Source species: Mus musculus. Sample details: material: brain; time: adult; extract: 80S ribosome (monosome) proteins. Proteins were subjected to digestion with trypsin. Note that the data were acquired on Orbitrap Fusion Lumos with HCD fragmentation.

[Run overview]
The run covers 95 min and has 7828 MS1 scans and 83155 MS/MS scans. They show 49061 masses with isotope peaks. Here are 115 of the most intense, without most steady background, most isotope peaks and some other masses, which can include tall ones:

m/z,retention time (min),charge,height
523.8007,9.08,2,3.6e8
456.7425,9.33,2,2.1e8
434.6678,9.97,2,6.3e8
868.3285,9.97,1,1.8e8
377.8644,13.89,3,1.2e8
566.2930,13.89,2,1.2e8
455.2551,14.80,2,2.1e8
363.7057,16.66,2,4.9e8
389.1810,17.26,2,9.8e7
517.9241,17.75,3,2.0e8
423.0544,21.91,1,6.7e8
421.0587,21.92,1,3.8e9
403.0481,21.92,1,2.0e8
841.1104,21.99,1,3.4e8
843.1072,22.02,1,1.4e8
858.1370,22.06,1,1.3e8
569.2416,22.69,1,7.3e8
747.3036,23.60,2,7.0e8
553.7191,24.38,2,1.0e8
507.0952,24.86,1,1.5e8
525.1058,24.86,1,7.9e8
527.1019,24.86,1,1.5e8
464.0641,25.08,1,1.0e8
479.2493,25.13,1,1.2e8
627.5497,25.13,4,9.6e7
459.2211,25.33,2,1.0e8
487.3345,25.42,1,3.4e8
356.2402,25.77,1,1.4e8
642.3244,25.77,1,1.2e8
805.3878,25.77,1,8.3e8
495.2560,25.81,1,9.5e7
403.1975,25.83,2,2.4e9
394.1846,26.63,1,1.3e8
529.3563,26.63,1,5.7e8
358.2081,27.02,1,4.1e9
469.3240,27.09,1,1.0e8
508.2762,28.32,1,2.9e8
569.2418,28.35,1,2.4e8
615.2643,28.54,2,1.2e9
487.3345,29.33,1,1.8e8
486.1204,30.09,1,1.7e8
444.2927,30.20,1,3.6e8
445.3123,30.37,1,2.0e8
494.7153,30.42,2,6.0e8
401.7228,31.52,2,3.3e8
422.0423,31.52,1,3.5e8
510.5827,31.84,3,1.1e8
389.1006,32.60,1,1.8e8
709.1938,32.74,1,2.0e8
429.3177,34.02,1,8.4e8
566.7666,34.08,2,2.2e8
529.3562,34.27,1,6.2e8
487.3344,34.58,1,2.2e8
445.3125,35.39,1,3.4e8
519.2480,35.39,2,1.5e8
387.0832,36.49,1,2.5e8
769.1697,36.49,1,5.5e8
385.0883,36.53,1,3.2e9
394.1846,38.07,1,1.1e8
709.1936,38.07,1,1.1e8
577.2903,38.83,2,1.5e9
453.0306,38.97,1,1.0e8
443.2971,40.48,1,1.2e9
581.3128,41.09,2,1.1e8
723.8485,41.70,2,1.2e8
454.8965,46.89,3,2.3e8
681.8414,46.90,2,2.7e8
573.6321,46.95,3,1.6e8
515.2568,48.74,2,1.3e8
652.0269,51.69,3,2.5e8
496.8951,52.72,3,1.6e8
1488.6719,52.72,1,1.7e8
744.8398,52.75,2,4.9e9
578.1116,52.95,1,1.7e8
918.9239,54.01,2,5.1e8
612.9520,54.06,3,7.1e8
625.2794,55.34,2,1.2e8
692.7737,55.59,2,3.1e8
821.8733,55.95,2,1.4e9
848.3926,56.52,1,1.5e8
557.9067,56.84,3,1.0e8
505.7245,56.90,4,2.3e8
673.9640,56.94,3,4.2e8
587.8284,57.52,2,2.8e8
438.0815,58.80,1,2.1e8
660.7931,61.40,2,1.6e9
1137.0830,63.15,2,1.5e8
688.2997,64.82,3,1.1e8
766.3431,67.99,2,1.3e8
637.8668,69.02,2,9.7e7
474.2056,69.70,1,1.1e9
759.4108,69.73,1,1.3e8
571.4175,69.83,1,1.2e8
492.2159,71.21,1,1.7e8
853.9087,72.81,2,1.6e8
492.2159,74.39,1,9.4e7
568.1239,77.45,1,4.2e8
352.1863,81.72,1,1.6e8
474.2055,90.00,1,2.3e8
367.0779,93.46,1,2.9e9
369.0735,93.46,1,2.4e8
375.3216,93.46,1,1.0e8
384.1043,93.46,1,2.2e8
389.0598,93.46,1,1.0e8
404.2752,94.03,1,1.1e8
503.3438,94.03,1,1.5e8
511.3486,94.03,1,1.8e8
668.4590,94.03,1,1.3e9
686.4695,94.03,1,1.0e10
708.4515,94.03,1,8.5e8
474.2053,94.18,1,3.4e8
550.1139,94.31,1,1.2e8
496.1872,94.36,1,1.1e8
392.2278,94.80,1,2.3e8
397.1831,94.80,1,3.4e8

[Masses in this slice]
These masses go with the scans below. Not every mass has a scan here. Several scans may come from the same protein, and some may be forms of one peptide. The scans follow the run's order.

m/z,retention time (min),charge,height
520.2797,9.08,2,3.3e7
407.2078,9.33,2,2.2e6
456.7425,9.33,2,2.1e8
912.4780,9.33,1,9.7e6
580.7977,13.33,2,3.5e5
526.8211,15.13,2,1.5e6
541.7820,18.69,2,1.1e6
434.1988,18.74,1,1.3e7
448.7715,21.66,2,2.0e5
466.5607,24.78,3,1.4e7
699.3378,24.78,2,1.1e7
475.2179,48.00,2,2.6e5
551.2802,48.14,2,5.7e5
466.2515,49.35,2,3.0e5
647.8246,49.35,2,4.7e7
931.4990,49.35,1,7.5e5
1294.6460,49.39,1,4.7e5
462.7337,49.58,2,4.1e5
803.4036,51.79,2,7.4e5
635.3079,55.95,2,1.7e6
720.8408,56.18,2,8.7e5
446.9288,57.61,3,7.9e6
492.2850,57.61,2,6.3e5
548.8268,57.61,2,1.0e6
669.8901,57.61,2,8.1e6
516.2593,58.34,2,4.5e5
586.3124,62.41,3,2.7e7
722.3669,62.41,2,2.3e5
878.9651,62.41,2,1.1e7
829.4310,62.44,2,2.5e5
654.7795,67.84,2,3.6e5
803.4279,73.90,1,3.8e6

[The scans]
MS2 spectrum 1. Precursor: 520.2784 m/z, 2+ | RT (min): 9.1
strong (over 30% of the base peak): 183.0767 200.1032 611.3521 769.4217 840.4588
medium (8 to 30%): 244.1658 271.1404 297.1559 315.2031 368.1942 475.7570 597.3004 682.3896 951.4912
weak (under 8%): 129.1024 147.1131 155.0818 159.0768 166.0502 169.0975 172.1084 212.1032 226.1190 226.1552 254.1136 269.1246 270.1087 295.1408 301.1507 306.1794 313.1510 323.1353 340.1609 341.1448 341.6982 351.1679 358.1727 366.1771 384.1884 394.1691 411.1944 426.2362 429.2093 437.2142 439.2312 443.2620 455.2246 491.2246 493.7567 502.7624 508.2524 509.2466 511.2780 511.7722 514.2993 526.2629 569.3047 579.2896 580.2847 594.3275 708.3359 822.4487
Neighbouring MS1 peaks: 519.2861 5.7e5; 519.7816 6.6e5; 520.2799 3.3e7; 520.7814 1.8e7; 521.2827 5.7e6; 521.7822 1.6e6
Leading candidate: AQASAPAQAPK, probability 0.99
Matched peaks: {"y1-H2O": 129.1024, "y1": 147.1131, "int AS": 159.0768, "int AP": 169.0975, "a2": 172.1084, "b2-NH3": 183.0767, "b2": 200.1032, "y2-H2O": 226.1552, "y2": 244.1658, "b3-NH3": 254.1136, "b3": 271.1404, "int PAQ": 297.1559, "y6^2": 306.1794, "y3": 315.2031, "b4-H2O": 340.1609, "b4-NH3": 341.1448, "y7^2": 341.6982, "b4": 358.1727, "int APAQ": 368.1942, "y4-NH3": 426.2362, "b5": 429.2093, "y4": 443.2620, "y10-H2O^2": 475.7570, "b6-H2O": 508.2524, "prec-H2O^2": 511.2780, "prec-NH3^2": 511.7722, "y5": 514.2993, "b6": 526.2629, "a7": 569.3047, "b7-H2O": 579.2896, "y6-NH3": 594.3275, "b7": 597.3004, "y6": 611.3521, "y7": 682.3896, "b8-NH3": 708.3359, "y8": 769.4217, "y9-H2O": 822.4487, "y9": 840.4588, "y10-NH3": 951.4912}

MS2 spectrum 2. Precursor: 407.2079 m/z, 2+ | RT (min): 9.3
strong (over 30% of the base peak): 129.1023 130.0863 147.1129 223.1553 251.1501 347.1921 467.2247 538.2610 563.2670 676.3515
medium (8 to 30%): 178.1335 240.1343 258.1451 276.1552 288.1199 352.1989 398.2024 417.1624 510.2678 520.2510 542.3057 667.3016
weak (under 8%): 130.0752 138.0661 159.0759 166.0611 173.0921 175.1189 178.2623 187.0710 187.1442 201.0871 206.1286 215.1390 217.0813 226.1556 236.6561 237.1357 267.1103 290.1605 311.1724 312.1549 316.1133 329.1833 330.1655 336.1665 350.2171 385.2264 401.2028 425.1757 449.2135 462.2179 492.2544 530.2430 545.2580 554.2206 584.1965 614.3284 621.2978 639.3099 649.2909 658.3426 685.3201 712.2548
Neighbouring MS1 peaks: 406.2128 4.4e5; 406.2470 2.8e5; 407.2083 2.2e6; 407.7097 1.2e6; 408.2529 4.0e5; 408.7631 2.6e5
Leading candidate: HLTDAEK, probability 0.99
Matched peaks: {"y1-H2O": 129.1023, "y1-NH3": 130.0863, "y1": 147.1129, "int DA-CO": 159.0759, "int AE-CO": 173.0921, "int DA": 187.0710, "int LT-CO": 187.1442, "int AE": 201.0871, "int LT": 215.1390, "int TD": 217.0813, "a2": 223.1553, "b2": 251.1501, "y2-H2O": 258.1451, "y2": 276.1552, "int TDA": 288.1199, "int DAE": 316.1133, "y3-H2O": 329.1833, "y3-NH3": 330.1655, "y3": 347.1921, "b3": 352.1989, "prec-H2O^2": 398.2024, "int LTDA": 401.2028, "int TDAE": 417.1624, "b4-H2O": 449.2135, "y4": 462.2179, "b4": 467.2247, "a5": 510.2678, "b5-H2O": 520.2510, "b5": 538.2610, "y5-H2O": 545.2580, "y5": 563.2670, "a6": 639.3099, "b6-H2O": 649.2909, "y6-H2O": 658.3426, "b6": 667.3016, "y6": 676.3515}

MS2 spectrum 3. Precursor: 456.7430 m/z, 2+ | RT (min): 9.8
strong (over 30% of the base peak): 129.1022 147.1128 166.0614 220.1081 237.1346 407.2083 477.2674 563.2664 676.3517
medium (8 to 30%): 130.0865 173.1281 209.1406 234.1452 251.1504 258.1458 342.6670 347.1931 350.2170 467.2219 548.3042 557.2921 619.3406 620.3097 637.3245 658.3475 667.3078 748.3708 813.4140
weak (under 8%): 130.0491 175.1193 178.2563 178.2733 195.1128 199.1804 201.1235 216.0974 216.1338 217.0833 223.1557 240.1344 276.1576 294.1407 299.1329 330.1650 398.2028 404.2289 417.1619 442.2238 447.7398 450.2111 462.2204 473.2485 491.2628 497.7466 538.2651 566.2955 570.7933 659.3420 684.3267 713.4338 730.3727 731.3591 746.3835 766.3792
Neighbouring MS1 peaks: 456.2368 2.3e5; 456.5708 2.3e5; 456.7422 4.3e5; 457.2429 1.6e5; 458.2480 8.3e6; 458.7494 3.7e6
Against scan 2, this peptide measures about 99.07 Da heavier. The two peak together, so the shorter may have broken off the longer in the ion source. Recurring here: that scan's y1, y2, y3, y4, y5 and y6. Shifted by that mass: that scan's b2 to 350.2170 (b3 here), b4 to 566.2955 (b5 here), b5 to 637.3245 (b6 here), b6 to 766.3792 (b7 here).
Leading candidate: VHLTDAEK, probability 0.99
Matched peaks: {"y1-H2O": 129.1022, "y1-NH3": 130.0865, "y1": 147.1128, "a2": 209.1406, "int TD": 217.0833, "int HL-CO": 223.1557, "b2": 237.1346, "int HL": 251.1504, "y2-H2O": 258.1458, "y2": 276.1576, "y3-NH3": 330.1650, "y3": 347.1931, "b3": 350.2170, "y7-H2O^2": 398.2028, "y7^2": 407.2083, "int TDAE": 417.1619, "prec-H2O^2": 447.7398, "y4": 462.2204, "int HLTD": 467.2219, "y5": 563.2664, "b5": 566.2955, "b6": 637.3245, "y6-H2O": 658.3475, "y6": 676.3517, "b7-H2O": 748.3708, "b7": 766.3792, "y7": 813.4140}

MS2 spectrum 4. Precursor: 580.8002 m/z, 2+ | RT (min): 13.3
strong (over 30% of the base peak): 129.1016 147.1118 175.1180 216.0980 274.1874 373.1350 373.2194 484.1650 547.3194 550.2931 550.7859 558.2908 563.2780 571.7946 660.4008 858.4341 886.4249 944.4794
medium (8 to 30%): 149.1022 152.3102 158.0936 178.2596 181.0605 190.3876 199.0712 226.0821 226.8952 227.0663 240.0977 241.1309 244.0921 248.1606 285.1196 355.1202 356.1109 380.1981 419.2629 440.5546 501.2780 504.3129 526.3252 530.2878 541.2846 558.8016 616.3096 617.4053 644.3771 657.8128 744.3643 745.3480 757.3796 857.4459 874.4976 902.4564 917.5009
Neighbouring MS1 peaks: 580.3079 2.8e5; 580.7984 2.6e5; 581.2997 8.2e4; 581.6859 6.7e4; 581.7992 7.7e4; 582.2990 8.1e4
Leading candidate: QDEQLQK[+43.0058]TK, probability 0.90
Matched peaks: {"y1-H2O": 129.1016, "y1": 147.1118, "a2": 216.0980, "b2-H2O": 226.0821, "b2-NH3": 227.0663, "b2": 244.0921, "y2": 248.1606, "b3-H2O": 355.1202, "b3-NH3": 356.1109, "b3": 373.1350, "y3": 419.2629, "b4-NH3": 484.1650, "y4-NH3": 530.2878, "y4": 547.3194, "prec-H2O^2": 571.7946, "y5": 660.4008, "y7": 917.5009}

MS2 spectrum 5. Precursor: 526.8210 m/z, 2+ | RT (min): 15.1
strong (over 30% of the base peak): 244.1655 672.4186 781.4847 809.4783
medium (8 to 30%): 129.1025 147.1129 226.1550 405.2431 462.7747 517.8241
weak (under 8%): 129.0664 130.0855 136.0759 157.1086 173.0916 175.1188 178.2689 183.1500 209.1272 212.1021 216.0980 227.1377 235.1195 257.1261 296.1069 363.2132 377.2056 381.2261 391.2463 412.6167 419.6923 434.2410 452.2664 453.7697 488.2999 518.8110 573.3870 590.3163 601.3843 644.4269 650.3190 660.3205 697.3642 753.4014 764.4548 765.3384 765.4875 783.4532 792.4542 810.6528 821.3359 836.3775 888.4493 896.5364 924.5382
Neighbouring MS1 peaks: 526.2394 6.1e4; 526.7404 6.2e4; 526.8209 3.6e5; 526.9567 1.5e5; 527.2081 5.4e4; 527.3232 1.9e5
Leading candidate: RLAFIAHPK, probability 0.99
Matched peaks: {"y1-H2O": 129.1025, "y1-NH3": 130.0855, "y1": 147.1129, "y2-H2O": 226.1550, "y2-NH3": 227.1377, "int HP": 235.1195, "y2": 244.1655, "y3-H2O": 363.2132, "y3": 381.2261, "b7^2": 405.2431, "y4": 452.2664, "b8^2": 453.7697, "b4": 488.2999, "a5": 573.3870, "b5": 601.3843, "a6": 644.4269, "b6": 672.4186, "a7": 781.4847, "y7": 783.4532, "b7-NH3": 792.4542, "b7": 809.4783, "y8": 896.5364}

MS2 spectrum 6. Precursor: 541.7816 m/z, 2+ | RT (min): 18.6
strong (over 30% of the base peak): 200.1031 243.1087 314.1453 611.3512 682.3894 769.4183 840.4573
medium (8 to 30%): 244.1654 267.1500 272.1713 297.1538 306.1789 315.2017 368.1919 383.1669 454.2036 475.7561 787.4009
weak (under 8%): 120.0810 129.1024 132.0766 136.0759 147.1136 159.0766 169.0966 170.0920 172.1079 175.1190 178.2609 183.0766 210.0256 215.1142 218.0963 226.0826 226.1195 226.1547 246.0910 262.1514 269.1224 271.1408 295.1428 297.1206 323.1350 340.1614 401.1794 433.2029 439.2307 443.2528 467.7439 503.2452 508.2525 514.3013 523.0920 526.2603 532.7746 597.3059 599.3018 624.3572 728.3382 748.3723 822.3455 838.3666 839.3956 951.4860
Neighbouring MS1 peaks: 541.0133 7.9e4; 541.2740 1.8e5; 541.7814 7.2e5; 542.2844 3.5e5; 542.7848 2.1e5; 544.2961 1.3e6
Relative to scan 1, this peptide measures about 43.01 Da heavier. Shared peaks include scan 1's y2, y3, y5, y6, y6^2, y7, y8 and y9. Shifted by that mass: that scan's b2 to 243.1087, b3 to 314.1453, b4 to 401.1794.
Leading candidate: [+43.0058]-AQASAPAQAPK, probability 0.80; alternatively other, probability 0.20
Matched peaks: {"y1-H2O": 129.1024, "y1": 147.1136, "int AS": 159.0766, "int AP": 169.0966, "int QA-CO": 172.1079, "int QA": 200.1031, "a2": 215.1142, "b2-NH3": 226.0826, "y2-H2O": 226.1547, "b2": 243.1087, "y2": 244.1654, "int AQA": 271.1408, "b3-NH3": 297.1206, "int PAQ": 297.1538, "y6^2": 306.1789, "b3": 314.1453, "y3": 315.2017, "int APAQ": 368.1919, "b4-H2O": 383.1669, "b4": 401.1794, "b5-H2O": 454.2036, "y10-H2O^2": 475.7561, "y5": 514.3013, "prec-H2O^2": 532.7746, "y6": 611.3512, "y7": 682.3894, "y8": 769.4183, "b9": 839.3956, "y9": 840.4573, "y10-NH3": 951.4860}

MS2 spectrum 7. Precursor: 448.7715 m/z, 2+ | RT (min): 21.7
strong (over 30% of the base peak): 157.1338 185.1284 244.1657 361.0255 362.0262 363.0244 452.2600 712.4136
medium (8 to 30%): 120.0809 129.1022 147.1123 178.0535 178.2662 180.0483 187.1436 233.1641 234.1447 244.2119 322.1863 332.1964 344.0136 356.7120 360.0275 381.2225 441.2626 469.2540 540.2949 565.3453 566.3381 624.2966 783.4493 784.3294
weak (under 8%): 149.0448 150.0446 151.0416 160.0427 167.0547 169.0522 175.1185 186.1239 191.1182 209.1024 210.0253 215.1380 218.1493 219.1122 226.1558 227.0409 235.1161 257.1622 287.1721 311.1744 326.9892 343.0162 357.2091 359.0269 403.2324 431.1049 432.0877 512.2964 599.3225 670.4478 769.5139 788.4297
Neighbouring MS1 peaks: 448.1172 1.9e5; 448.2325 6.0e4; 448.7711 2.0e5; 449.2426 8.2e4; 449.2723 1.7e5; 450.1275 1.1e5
Compared with scan 5, this peptide measures about 156.10 Da lighter. The peaks in common include that scan's y1, y2, y3, y4 and y7. Moved by the same mass: scan 5's b4 to 332.1964 (b3 here).
Leading candidate: LAFIAHPK, probability 0.99
Matched peaks: {"imm F": 120.0809, "y1-H2O": 129.1022, "y1": 147.1123, "a2": 157.1338, "b2": 185.1284, "y2-H2O": 226.1558, "y2": 244.1657, "int IAH": 322.1863, "b3": 332.1964, "y6^2": 356.7120, "y3": 381.2225, "int AFIA": 403.2324, "y4": 452.2600, "int FIAH": 469.2540, "y5": 565.3453, "y6": 712.4136, "y7": 783.4493}

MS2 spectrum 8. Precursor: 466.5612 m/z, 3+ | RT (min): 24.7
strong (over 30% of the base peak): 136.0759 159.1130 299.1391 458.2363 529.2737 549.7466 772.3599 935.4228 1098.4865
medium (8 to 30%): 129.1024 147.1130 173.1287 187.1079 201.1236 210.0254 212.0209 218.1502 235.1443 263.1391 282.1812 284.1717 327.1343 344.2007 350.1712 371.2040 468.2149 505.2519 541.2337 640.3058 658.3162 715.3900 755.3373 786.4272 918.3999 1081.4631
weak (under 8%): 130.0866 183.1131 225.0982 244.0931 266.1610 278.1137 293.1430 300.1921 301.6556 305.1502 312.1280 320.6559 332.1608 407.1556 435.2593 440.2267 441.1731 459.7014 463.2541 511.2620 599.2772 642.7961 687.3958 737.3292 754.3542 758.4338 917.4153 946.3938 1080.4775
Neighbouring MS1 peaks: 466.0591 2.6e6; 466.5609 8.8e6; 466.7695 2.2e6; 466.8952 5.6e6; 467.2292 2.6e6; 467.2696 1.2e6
Leading candidate: ISVYYNEASSHK, probability 0.99
Matched peaks: {"y1-H2O": 129.1024, "y1-NH3": 130.0866, "imm Y": 136.0759, "y1": 147.1130, "int SV-CO": 159.1130, "a2": 173.1287, "b2-H2O": 183.1131, "int SV": 187.1079, "b2": 201.1236, "int SH": 225.0982, "int VY-CO": 235.1443, "int NE": 244.0931, "int VY": 263.1391, "y2-H2O": 266.1610, "int YN": 278.1137, "b3-H2O": 282.1812, "y2": 284.1717, "int YY-CO": 299.1391, "b3": 300.1921, "int SSH": 312.1280, "y6-H2O^2": 320.6559, "int YY": 327.1343, "int SVY-H2O": 332.1608, "int SVY": 350.1712, "y3": 371.2040, "int YNE": 407.1556, "a4": 435.2593, "y4-H2O": 440.2267, "y4": 458.2363, "y8-NH3^2": 459.7014, "b4": 463.2541, "y8^2": 468.2149, "y5-H2O": 511.2620, "y5": 529.2737, "y9-NH3^2": 541.2337, "y9^2": 549.7466, "y10^2": 599.2772, "y6-H2O": 640.3058, "y11^2": 642.7961, "y6": 658.3162, "y7-H2O": 754.3542, "y7-NH3": 755.3373, "y7": 772.3599, "y8-H2O": 917.4153, "y8-NH3": 918.3999, "y8": 935.4228, "y9-H2O": 1080.4775, "y9-NH3": 1081.4631, "y9": 1098.4865}

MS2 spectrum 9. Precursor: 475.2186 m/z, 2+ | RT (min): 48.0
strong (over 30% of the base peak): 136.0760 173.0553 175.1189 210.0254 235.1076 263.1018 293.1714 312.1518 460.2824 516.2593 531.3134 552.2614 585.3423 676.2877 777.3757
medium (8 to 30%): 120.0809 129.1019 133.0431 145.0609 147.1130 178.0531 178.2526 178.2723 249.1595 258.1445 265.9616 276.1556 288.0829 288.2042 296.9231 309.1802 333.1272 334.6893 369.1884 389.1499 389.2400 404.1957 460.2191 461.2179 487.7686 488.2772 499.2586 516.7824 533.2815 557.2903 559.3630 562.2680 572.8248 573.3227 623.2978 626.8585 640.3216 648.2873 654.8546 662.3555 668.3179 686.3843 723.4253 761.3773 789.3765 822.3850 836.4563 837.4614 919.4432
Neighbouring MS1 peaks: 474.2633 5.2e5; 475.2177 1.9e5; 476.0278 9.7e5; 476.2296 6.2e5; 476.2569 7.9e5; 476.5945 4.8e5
Leading candidate: [+43.0058]-EDMAALEK, probability 0.90
Matched peaks: {"y1-H2O": 129.1019, "a1": 145.0609, "y1": 147.1130, "b1": 173.0553, "y2-H2O": 258.1445, "y2": 276.1556, "b2": 288.0829, "y3": 389.2400, "y5": 531.3134, "y6": 662.3555, "y7": 777.3757}

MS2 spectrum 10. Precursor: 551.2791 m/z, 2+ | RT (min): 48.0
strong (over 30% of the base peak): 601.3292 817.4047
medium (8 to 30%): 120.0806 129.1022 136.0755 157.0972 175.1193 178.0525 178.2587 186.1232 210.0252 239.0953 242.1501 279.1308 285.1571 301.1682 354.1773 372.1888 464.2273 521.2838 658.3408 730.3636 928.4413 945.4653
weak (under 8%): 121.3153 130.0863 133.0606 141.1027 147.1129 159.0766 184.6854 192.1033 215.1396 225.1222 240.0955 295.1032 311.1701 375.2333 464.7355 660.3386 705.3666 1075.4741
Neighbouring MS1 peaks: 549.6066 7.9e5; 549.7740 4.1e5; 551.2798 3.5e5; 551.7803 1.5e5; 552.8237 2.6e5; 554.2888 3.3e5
Leading candidate: [+43.0058]-LQSEPESIR, probability 0.85; alternatively other, probability 0.15
Matched peaks: {"a1": 129.1022, "b1": 157.0972, "y1": 175.1193, "b2": 285.1571, "y5^2": 301.1682, "b3-H2O": 354.1773, "b3": 372.1888, "y3": 375.2333, "y8-H2O^2": 464.2273, "y5": 601.3292, "y6": 730.3636, "y7": 817.4047, "y8-NH3": 928.4413, "y8": 945.4653}

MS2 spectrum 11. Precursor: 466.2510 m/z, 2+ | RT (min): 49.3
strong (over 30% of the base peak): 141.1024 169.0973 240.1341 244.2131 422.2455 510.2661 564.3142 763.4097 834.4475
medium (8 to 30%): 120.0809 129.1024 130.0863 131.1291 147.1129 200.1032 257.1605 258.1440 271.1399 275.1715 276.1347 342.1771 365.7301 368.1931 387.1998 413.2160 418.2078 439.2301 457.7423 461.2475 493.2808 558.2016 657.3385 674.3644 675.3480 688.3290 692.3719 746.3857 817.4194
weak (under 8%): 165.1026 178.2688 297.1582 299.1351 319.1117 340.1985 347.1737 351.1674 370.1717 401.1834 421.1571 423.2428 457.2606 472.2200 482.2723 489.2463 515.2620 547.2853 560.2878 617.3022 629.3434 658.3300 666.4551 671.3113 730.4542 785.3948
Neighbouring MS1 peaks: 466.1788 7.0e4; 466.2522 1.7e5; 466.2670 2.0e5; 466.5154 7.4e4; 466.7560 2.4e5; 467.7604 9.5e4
Leading candidate: PAAQAAFQK, probability 0.99
Matched peaks: {"imm F": 120.0809, "y1-H2O": 129.1024, "y1-NH3": 130.0863, "a2": 141.1024, "y1": 147.1129, "b2": 169.0973, "int AQ": 200.1032, "b3": 240.1341, "y2-H2O": 257.1605, "y2-NH3": 258.1440, "int AAQ": 271.1399, "y2": 275.1715, "int FQ": 276.1347, "a4": 340.1985, "int AAQA": 342.1771, "int AFQ": 347.1737, "b4-NH3": 351.1674, "b4": 368.1931, "int QAAF": 418.2078, "b5": 439.2301, "prec-NH3^2": 457.7423, "a6": 482.2723, "y4": 493.2808, "b6": 510.2661, "y5-NH3": 547.2853, "y5": 564.3142, "a7": 629.3434, "b7": 657.3385, "y6-NH3": 675.3480, "y6": 692.3719, "y7-NH3": 746.3857, "y7": 763.4097, "b8": 785.3948, "y8-NH3": 817.4194, "y8": 834.4475}

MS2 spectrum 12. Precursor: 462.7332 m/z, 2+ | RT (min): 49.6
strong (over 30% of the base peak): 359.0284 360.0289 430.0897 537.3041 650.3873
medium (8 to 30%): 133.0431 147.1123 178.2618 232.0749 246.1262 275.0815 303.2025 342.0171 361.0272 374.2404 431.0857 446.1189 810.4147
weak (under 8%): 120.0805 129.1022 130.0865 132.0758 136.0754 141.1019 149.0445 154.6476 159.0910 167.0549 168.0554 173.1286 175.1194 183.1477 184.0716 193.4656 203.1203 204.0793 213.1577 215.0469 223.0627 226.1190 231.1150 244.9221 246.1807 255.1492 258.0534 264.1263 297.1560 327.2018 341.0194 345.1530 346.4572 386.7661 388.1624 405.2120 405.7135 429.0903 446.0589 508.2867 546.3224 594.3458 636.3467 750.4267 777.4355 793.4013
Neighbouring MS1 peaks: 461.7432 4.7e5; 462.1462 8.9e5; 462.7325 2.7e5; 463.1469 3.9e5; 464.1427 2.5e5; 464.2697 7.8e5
Leading candidate: C[+57.0215]NLLYNK, probability 0.45; alternatively other, probability 0.55
Matched peaks: {"y1-H2O": 129.1022, "y1-NH3": 130.0865, "a1": 133.0431, "imm Y": 136.0754, "y1": 147.1123, "b2-NH3": 258.0534, "b2": 275.0815, "b3": 388.1624, "y4": 537.3041, "y5": 650.3873}

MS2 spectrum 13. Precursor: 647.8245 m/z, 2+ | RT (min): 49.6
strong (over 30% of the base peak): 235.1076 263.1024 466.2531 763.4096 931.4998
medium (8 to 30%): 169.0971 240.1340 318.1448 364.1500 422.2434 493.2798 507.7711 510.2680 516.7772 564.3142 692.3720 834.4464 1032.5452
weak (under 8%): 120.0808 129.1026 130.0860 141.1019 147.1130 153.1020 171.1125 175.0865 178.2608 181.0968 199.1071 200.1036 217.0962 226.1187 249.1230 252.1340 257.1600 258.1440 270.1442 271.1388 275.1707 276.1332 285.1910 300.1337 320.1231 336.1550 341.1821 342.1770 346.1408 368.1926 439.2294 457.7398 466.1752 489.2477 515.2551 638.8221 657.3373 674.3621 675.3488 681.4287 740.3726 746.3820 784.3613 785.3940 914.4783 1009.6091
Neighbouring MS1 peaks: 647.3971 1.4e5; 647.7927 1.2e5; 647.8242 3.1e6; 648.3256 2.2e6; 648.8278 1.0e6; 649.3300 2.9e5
Against scan 11, this peptide measures about 363.15 Da heavier. The two peak together, so the shorter may have broken off the longer in the ion source. The peaks in common include that scan's y1, y2, y4, y5, y6, y7 and y8.
Leading candidate: DFTPAAQAAFQK, probability 0.99
Matched peaks: {"imm F": 120.0808, "y1-H2O": 129.1026, "y1-NH3": 130.0860, "int PA-CO": 141.1019, "y1": 147.1130, "int PA": 169.0971, "int TP-CO": 171.1125, "int TP-H2O": 181.0968, "int TP": 199.1071, "int AQ": 200.1036, "a2": 235.1076, "int PAA": 240.1340, "int FT": 249.1230, "int TPA-H2O": 252.1340, "y2-H2O": 257.1600, "y2-NH3": 258.1440, "b2": 263.1024, "int TPA": 270.1442, "int AAQ": 271.1388, "y2": 275.1707, "int FQ": 276.1332, "a3": 336.1550, "int TPAA": 341.1821, "int AAQA": 342.1770, "b3-H2O": 346.1408, "b3": 364.1500, "int PAAQ": 368.1926, "y3": 422.2434, "int PAAQA": 439.2294, "y9-NH3^2": 457.7398, "y9^2": 466.2531, "y4": 493.2798, "y10-H2O^2": 507.7711, "int PAAQAA": 510.2680, "y10^2": 516.7772, "y5": 564.3142, "prec-H2O^2": 638.8221, "y6-NH3": 675.3488, "y6": 692.3720, "y7-NH3": 746.3820, "y7": 763.4096, "b8-H2O": 784.3613, "y8": 834.4464, "y9-NH3": 914.4783, "y9": 931.4998, "y10": 1032.5452}

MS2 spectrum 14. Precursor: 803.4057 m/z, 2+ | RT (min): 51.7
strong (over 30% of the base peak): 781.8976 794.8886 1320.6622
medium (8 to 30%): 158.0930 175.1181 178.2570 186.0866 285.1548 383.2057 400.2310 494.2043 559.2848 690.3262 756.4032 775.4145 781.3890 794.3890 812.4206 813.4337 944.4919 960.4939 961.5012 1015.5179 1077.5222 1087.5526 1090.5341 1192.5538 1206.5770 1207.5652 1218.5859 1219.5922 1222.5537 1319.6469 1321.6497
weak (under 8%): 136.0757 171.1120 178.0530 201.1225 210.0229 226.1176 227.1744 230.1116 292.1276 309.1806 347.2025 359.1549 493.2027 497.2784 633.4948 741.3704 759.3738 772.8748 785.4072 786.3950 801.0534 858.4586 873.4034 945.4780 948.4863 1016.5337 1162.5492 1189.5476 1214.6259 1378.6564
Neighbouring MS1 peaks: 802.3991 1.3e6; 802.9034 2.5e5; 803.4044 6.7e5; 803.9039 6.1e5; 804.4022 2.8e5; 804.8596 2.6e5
Leading candidate: no reliable match

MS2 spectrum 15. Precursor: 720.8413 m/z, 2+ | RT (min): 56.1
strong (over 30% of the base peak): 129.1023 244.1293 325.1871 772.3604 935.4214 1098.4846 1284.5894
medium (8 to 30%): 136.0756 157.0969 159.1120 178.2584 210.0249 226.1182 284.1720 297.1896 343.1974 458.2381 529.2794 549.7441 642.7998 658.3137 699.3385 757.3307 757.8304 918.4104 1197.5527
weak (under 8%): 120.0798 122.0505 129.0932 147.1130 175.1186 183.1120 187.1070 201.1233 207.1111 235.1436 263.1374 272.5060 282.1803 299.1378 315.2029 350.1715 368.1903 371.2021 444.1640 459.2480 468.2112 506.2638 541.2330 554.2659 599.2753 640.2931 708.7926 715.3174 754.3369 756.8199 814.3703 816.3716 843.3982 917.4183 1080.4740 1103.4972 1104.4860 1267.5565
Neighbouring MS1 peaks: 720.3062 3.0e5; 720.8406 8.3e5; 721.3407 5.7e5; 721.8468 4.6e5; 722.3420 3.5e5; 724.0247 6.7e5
Against scan 8, this peptide measures about 43.01 Da heavier. Shared peaks include scan 8's y6, y7, y8, y8^2, y9, y9^2, y10^2 and y11^2. Shifted by that mass: scan 8's b2 to 244.1293, b3 to 343.1974, b4 to 506.2638.
Leading candidate: [+43.0058]-ISVYYNEASSHK, probability 0.85; alternatively other, probability 0.15
Matched peaks: {"a1": 129.1023, "imm Y": 136.0756, "y1": 147.1130, "b1": 157.0969, "int SV-CO": 159.1120, "int SV": 187.1070, "b2-H2O": 226.1182, "int VY-CO": 235.1436, "b2": 244.1293, "int VY": 263.1374, "y2": 284.1720, "a3": 315.2029, "b3-H2O": 325.1871, "b3": 343.1974, "int SVY": 350.1715, "y3": 371.2021, "y4": 458.2381, "y8^2": 468.2112, "b4": 506.2638, "y5": 529.2794, "y9-NH3^2": 541.2330, "y9^2": 549.7441, "y10^2": 599.2753, "y6-H2O": 640.2931, "y11^2": 642.7998, "y6": 658.3137, "y7-H2O": 754.3369, "y7": 772.3604, "y8-H2O": 917.4183, "y8-NH3": 918.4104, "y8": 935.4214, "y9-H2O": 1080.4740, "y9": 1098.4846, "y10": 1197.5527, "y11-NH3": 1267.5565, "y11": 1284.5894}

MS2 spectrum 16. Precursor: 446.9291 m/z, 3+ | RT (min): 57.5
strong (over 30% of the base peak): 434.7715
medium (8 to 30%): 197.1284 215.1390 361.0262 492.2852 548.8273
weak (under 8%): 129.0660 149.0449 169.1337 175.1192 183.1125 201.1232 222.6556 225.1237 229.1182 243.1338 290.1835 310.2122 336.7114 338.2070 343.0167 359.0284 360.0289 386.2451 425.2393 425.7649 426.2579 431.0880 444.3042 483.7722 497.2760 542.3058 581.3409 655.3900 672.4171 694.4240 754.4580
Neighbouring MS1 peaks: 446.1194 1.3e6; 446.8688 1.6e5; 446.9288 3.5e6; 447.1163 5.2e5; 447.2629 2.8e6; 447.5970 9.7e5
Leading candidate: EIIDPVLDRIR, probability 0.99
Matched peaks: {"int PV-CO": 169.1337, "y1": 175.1192, "int PV": 197.1284, "int ID-CO": 201.1232, "a2": 215.1390, "y3^2": 222.6556, "b2-H2O": 225.1237, "int ID": 229.1182, "b2": 243.1338, "int PVL": 310.2122, "y5^2": 336.7114, "b3-H2O": 338.2070, "y6^2": 386.2451, "int IDPV": 425.2393, "y7-H2O^2": 425.7649, "y7-NH3^2": 426.2579, "y7^2": 434.7715, "y3": 444.3042, "y8-NH3^2": 483.7722, "y8^2": 492.2852, "y4-NH3": 542.3058, "y9^2": 548.8273, "int PVLDR": 581.3409, "y5-NH3": 655.3900, "y5": 672.4171, "int PVLDRI": 694.4240, "y6-NH3": 754.4580}

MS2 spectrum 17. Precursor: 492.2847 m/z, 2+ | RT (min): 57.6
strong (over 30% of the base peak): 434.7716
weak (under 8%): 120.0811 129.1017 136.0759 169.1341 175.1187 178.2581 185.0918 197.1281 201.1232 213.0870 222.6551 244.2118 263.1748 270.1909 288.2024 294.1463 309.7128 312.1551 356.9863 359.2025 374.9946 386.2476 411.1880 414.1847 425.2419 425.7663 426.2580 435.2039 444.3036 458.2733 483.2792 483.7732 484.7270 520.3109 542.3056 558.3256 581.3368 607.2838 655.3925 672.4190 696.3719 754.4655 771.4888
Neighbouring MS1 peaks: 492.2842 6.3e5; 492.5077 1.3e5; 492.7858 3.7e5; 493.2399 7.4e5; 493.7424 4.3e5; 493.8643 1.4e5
Against scan 16, this peptide measures about 355.21 Da lighter. The two peak together, so the shorter may have broken off the longer in the ion source. The peaks in common include that scan's y1, y3, y5, y6^2 and y7^2.
Leading candidate: DPVLDRIR, probability 0.99
Matched peaks: {"int PV-CO": 169.1341, "y1": 175.1187, "a2": 185.0918, "int PV": 197.1281, "b2": 213.0870, "y2-H2O": 270.1909, "y2": 288.2024, "b3-H2O": 294.1463, "b3": 312.1551, "y6^2": 386.2476, "b4": 425.2419, "y7-H2O^2": 425.7663, "y7-NH3^2": 426.2580, "y7^2": 434.7716, "y3": 444.3036, "prec-H2O^2": 483.2792, "prec-NH3^2": 483.7732, "y4-NH3": 542.3056, "int PVLDR": 581.3368, "y5-NH3": 655.3925, "y5": 672.4190, "b6": 696.3719, "y6-NH3": 754.4655, "y6": 771.4888}

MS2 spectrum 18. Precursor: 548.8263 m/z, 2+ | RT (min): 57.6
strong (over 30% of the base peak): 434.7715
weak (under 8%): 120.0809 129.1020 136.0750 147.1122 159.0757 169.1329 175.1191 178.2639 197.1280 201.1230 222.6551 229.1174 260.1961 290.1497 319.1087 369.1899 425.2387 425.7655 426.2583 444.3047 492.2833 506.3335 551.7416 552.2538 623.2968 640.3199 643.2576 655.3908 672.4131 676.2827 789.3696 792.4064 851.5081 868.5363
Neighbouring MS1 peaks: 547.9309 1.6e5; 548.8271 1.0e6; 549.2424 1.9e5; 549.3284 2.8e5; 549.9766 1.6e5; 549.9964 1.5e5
Relative to scan 17, the neutral mass is about 113.08 Da heavier. The two peak together, so the shorter may have broken off the longer in the ion source. Shared peaks include that scan's y1, y3, y5 and y7^2. Moved by the same mass: that scan's b3 to 425.2387 (b4 here).
Leading candidate: IDPVLDRIR, probability 0.99
Matched peaks: {"int PV-CO": 169.1329, "y1": 175.1191, "int PV": 197.1280, "a2": 201.1230, "b2": 229.1174, "b4": 425.2387, "y7-H2O^2": 425.7655, "y7-NH3^2": 426.2583, "y7^2": 434.7715, "y3": 444.3047, "y8^2": 492.2833, "y5-NH3": 655.3908, "y5": 672.4131, "y7-NH3": 851.5081, "y7": 868.5363}

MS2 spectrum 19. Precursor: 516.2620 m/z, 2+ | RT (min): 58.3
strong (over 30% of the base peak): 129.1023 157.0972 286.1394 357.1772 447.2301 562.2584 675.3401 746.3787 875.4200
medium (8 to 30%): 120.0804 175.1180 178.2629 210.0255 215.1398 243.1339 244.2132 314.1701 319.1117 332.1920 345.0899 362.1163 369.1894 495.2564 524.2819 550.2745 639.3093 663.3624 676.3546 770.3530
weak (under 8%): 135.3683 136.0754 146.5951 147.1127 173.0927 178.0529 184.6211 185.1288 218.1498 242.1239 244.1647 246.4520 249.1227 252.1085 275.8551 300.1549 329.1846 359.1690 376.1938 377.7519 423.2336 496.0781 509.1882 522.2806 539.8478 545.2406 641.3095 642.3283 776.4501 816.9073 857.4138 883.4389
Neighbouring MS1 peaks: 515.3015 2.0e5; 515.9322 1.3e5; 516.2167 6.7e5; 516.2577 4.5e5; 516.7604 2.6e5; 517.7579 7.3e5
Leading candidate: [+43.0058]-LEALDANSR, probability 0.90
Matched peaks: {"a1": 129.1023, "b1": 157.0972, "y1": 175.1180, "int AL": 185.1288, "b2": 286.1394, "int ALD": 300.1549, "int EAL": 314.1701, "a3": 329.1846, "b3": 357.1772, "y3-NH3": 359.1690, "y3": 376.1938, "y4": 447.2301, "y5": 562.2584, "y6": 675.3401, "y7": 746.3787, "y8": 875.4200}

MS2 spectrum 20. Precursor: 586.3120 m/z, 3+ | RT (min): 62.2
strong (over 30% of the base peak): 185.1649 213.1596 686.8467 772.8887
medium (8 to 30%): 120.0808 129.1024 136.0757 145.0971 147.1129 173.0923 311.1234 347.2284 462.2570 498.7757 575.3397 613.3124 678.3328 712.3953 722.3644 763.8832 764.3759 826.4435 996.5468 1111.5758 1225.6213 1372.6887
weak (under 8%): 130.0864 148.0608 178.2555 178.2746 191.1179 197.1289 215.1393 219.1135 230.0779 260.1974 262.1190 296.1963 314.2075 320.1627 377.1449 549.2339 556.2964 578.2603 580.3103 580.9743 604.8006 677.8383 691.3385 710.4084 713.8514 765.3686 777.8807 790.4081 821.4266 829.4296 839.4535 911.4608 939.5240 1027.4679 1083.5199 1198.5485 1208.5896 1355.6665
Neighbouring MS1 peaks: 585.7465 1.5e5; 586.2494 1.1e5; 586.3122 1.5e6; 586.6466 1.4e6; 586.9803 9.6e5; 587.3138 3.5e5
Leading candidate: VITAFNDGLNHLDSLK, probability 0.99
Matched peaks: {"imm F": 120.0808, "y1-H2O": 129.1024, "y1-NH3": 130.0864, "int TA-CO": 145.0971, "y1": 147.1129, "int TA": 173.0923, "a2": 185.1649, "int AF-CO": 191.1179, "int IT-H2O": 197.1289, "b2": 213.1596, "int IT": 215.1393, "int AF": 219.1135, "int ND": 230.0779, "y2": 260.1974, "int FN": 262.1190, "b3-H2O": 296.1963, "b3": 314.2075, "int TAF": 320.1627, "y3": 347.2284, "int FND": 377.1449, "y4": 462.2570, "y9^2": 498.7757, "y10^2": 556.2964, "y5": 575.3397, "prec-H2O^3": 580.3103, "y11-NH3^2": 604.8006, "y11^2": 613.3124, "y12-H2O^2": 677.8383, "y12-NH3^2": 678.3328, "y12^2": 686.8467, "y6": 712.3953, "y13-NH3^2": 713.8514, "y13^2": 722.3644, "y14-H2O^2": 763.8832, "y14-NH3^2": 764.3759, "y14^2": 772.8887, "y7": 826.4435, "y15^2": 829.4296, "y8": 939.5240, "y9": 996.5468, "y10": 1111.5758, "y11-NH3": 1208.5896, "y11": 1225.6213, "y12-NH3": 1355.6665, "y12": 1372.6887}

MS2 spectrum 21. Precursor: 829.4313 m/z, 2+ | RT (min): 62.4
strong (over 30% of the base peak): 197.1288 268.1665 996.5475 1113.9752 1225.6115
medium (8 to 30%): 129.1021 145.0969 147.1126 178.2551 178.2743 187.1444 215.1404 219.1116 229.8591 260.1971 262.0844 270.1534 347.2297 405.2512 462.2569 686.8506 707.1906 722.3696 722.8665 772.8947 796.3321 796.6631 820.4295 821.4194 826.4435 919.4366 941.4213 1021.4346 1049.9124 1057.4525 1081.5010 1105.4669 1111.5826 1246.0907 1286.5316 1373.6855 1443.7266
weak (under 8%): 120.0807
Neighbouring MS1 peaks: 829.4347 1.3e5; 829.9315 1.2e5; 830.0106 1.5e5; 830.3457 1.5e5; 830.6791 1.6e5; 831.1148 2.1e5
Against scan 20, the neutral mass is about 99.07 Da lighter. The two peak together, so the shorter may have broken off the longer in the ion source. The peaks in common include scan 20's y4, y7, y9, y10, y11, y12^2, y13^2 and y14^2. Shifted by that mass: that scan's b3 to 215.1404 (b2 here).
Leading candidate: ITAFNDGLNHLDSLK, probability 0.99
Matched peaks: {"imm F": 120.0807, "y1-H2O": 129.1021, "y1": 147.1126, "a2": 187.1444, "b2-H2O": 197.1288, "b2": 215.1404, "int AF": 219.1116, "y2": 260.1971, "b3-H2O": 268.1665, "y3": 347.2297, "y4": 462.2569, "y12^2": 686.8506, "y13^2": 722.3696, "y13^2 isotope": 722.8665, "y14^2": 772.8947, "prec-H2O^2": 820.4295, "y7": 826.4435, "y9": 996.5475, "y10": 1111.5826, "y11": 1225.6115, "y13": 1443.7266}

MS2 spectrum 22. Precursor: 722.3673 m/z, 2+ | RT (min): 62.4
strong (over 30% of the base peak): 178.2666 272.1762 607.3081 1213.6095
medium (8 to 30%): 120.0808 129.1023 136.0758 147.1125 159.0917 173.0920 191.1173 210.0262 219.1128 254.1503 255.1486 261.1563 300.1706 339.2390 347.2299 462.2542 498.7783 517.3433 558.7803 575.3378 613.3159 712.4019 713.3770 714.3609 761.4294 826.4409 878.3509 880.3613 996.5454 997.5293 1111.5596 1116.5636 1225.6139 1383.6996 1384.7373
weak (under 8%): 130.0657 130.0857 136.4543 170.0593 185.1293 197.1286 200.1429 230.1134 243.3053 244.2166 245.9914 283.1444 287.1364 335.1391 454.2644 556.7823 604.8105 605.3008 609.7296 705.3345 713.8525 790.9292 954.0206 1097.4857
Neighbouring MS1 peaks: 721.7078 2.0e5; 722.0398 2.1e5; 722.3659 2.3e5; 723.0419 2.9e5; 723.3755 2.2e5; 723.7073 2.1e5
Relative to scan 21, this peptide measures about 214.13 Da lighter. The two peak together, so the shorter may have broken off the longer in the ion source. Recurring here: that scan's y1, y3, y4, y7, y9, y10 and y11.
Leading candidate: AFNDGLNHLDSLK, probability 0.99
Matched peaks: {"imm F": 120.0808, "y1-H2O": 129.1023, "y1-NH3": 130.0857, "y1": 147.1125, "a2": 191.1173, "b2": 219.1128, "y3": 347.2299, "y4": 462.2542, "y9^2": 498.7783, "y5": 575.3378, "y11^2": 613.3159, "y6": 712.4019, "prec-NH3^2": 713.8525, "prec-NH3^2 isotope": 714.3609, "y7": 826.4409, "y9": 996.5454, "b10": 1097.4857, "y10": 1111.5596, "y11": 1225.6139}

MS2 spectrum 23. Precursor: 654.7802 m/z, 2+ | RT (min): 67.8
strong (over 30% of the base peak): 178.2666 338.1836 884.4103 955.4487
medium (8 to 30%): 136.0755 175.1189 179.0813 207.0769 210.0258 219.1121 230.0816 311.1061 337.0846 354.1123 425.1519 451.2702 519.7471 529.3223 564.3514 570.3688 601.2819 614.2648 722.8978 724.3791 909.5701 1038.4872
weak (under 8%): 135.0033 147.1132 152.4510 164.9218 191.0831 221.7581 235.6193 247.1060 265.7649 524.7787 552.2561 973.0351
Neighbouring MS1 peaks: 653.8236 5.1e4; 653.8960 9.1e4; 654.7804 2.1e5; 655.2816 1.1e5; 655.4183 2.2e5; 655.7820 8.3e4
Leading candidate: [+43.0058]-YM[+15.9949]AC[+57.0215]C[+57.0215]LLYR, probability 0.85; alternatively other, probability 0.15
Matched peaks: {"imm Y": 136.0755, "y1": 175.1189, "a1": 179.0813, "b1": 207.0769, "y2": 338.1836, "b2": 354.1123, "b3": 425.1519, "y3": 451.2702, "y4": 564.3514, "y5": 724.3791, "y6": 884.4103, "y7": 955.4487, "y8-CH4SO": 1038.4872}

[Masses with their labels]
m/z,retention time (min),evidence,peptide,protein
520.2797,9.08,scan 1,AQASAPAQAPK,Rpl29
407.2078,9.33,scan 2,HLTDAEK,Hbb-bs (or a close relative)
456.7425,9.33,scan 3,VHLTDAEK,Hbb-bs (or a close relative)
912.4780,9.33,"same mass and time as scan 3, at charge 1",VHLTDAEK,Hbb-bs (or a close relative)
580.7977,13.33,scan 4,QDEQLQK[+43.0058]TK,Clta
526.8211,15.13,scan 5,RLAFIAHPK,Rpl29
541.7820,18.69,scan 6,[+43.0058]-AQASAPAQAPK (uncertain),"Rpl29, if the peptide is right"
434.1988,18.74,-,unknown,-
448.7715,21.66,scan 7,LAFIAHPK,Rpl29
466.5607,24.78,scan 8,ISVYYNEASSHK,Tubb3
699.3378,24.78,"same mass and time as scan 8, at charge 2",ISVYYNEASSHK,Tubb3
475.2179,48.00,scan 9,[+43.0058]-EDMAALEK,Tuba4a (or a close relative)
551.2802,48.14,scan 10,[+43.0058]-LQSEPESIR,Clta
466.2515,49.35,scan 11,PAAQAAFQK,Hbb-bs (or a close relative)
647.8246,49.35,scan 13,DFTPAAQAAFQK,Hbb-bs (or a close relative)
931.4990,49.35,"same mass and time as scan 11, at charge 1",PAAQAAFQK,Hbb-bs (or a close relative)
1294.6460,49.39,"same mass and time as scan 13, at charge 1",DFTPAAQAAFQK,Hbb-bs (or a close relative)
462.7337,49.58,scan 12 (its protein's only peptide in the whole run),C[+57.0215]NLLYNK (only a guess),"Prss27, if the peptide is right (rests on one peptide)"
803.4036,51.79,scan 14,unknown,-
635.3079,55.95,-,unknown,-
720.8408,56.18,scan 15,[+43.0058]-ISVYYNEASSHK,Tubb3
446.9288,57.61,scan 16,EIIDPVLDRIR,Tuba4a
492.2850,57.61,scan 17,DPVLDRIR,Tuba4a
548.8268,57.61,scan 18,IDPVLDRIR,Tuba4a
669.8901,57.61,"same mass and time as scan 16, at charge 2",EIIDPVLDRIR,Tuba4a
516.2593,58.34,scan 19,[+43.0058]-LEALDANSR,Clta
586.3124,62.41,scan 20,VITAFNDGLNHLDSLK,Hbb-bs
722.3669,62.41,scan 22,AFNDGLNHLDSLK,Hbb-bs
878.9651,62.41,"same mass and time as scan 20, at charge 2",VITAFNDGLNHLDSLK,Hbb-bs
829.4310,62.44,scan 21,ITAFNDGLNHLDSLK,Hbb-bs
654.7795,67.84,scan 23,[+43.0058]-YM[+15.9949]AC[+57.0215]C[+57.0215]LLYR,Tuba4a (or a close relative)
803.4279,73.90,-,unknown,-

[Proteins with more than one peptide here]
- Scans 1, 5 and 7: 3 peptides of Large ribosomal subunit protein eL29 (Rpl29, P47915). These scans cover residues 93-101 and 135-145 of its 160 residues. Scan 6 may belong here too.
- Scans 2, 3, 11, 13, 20, 21 and 22: 7 peptides of Beta-globin (Hbb-bs, A8DUK4). These scans cover residues 2-9, 68-83 and 122-133 of its 147 residues. 4 of the peptides could also come from a close relative.
- Scans 4, 10 and 19: 3 peptides of Clathrin light chain A (Clta, O08585). These scans cover residues 102-110, 120-128 and 149-157 of its 235 residues.
- Scans 9, 16, 17, 18 and 23: 5 peptides of Tubulin alpha-4A chain (Tuba4a, P68368). These scans cover residues 113-123, 312-320 and 423-430 of its 448 residues. 2 of the peptides could also come from a close relative.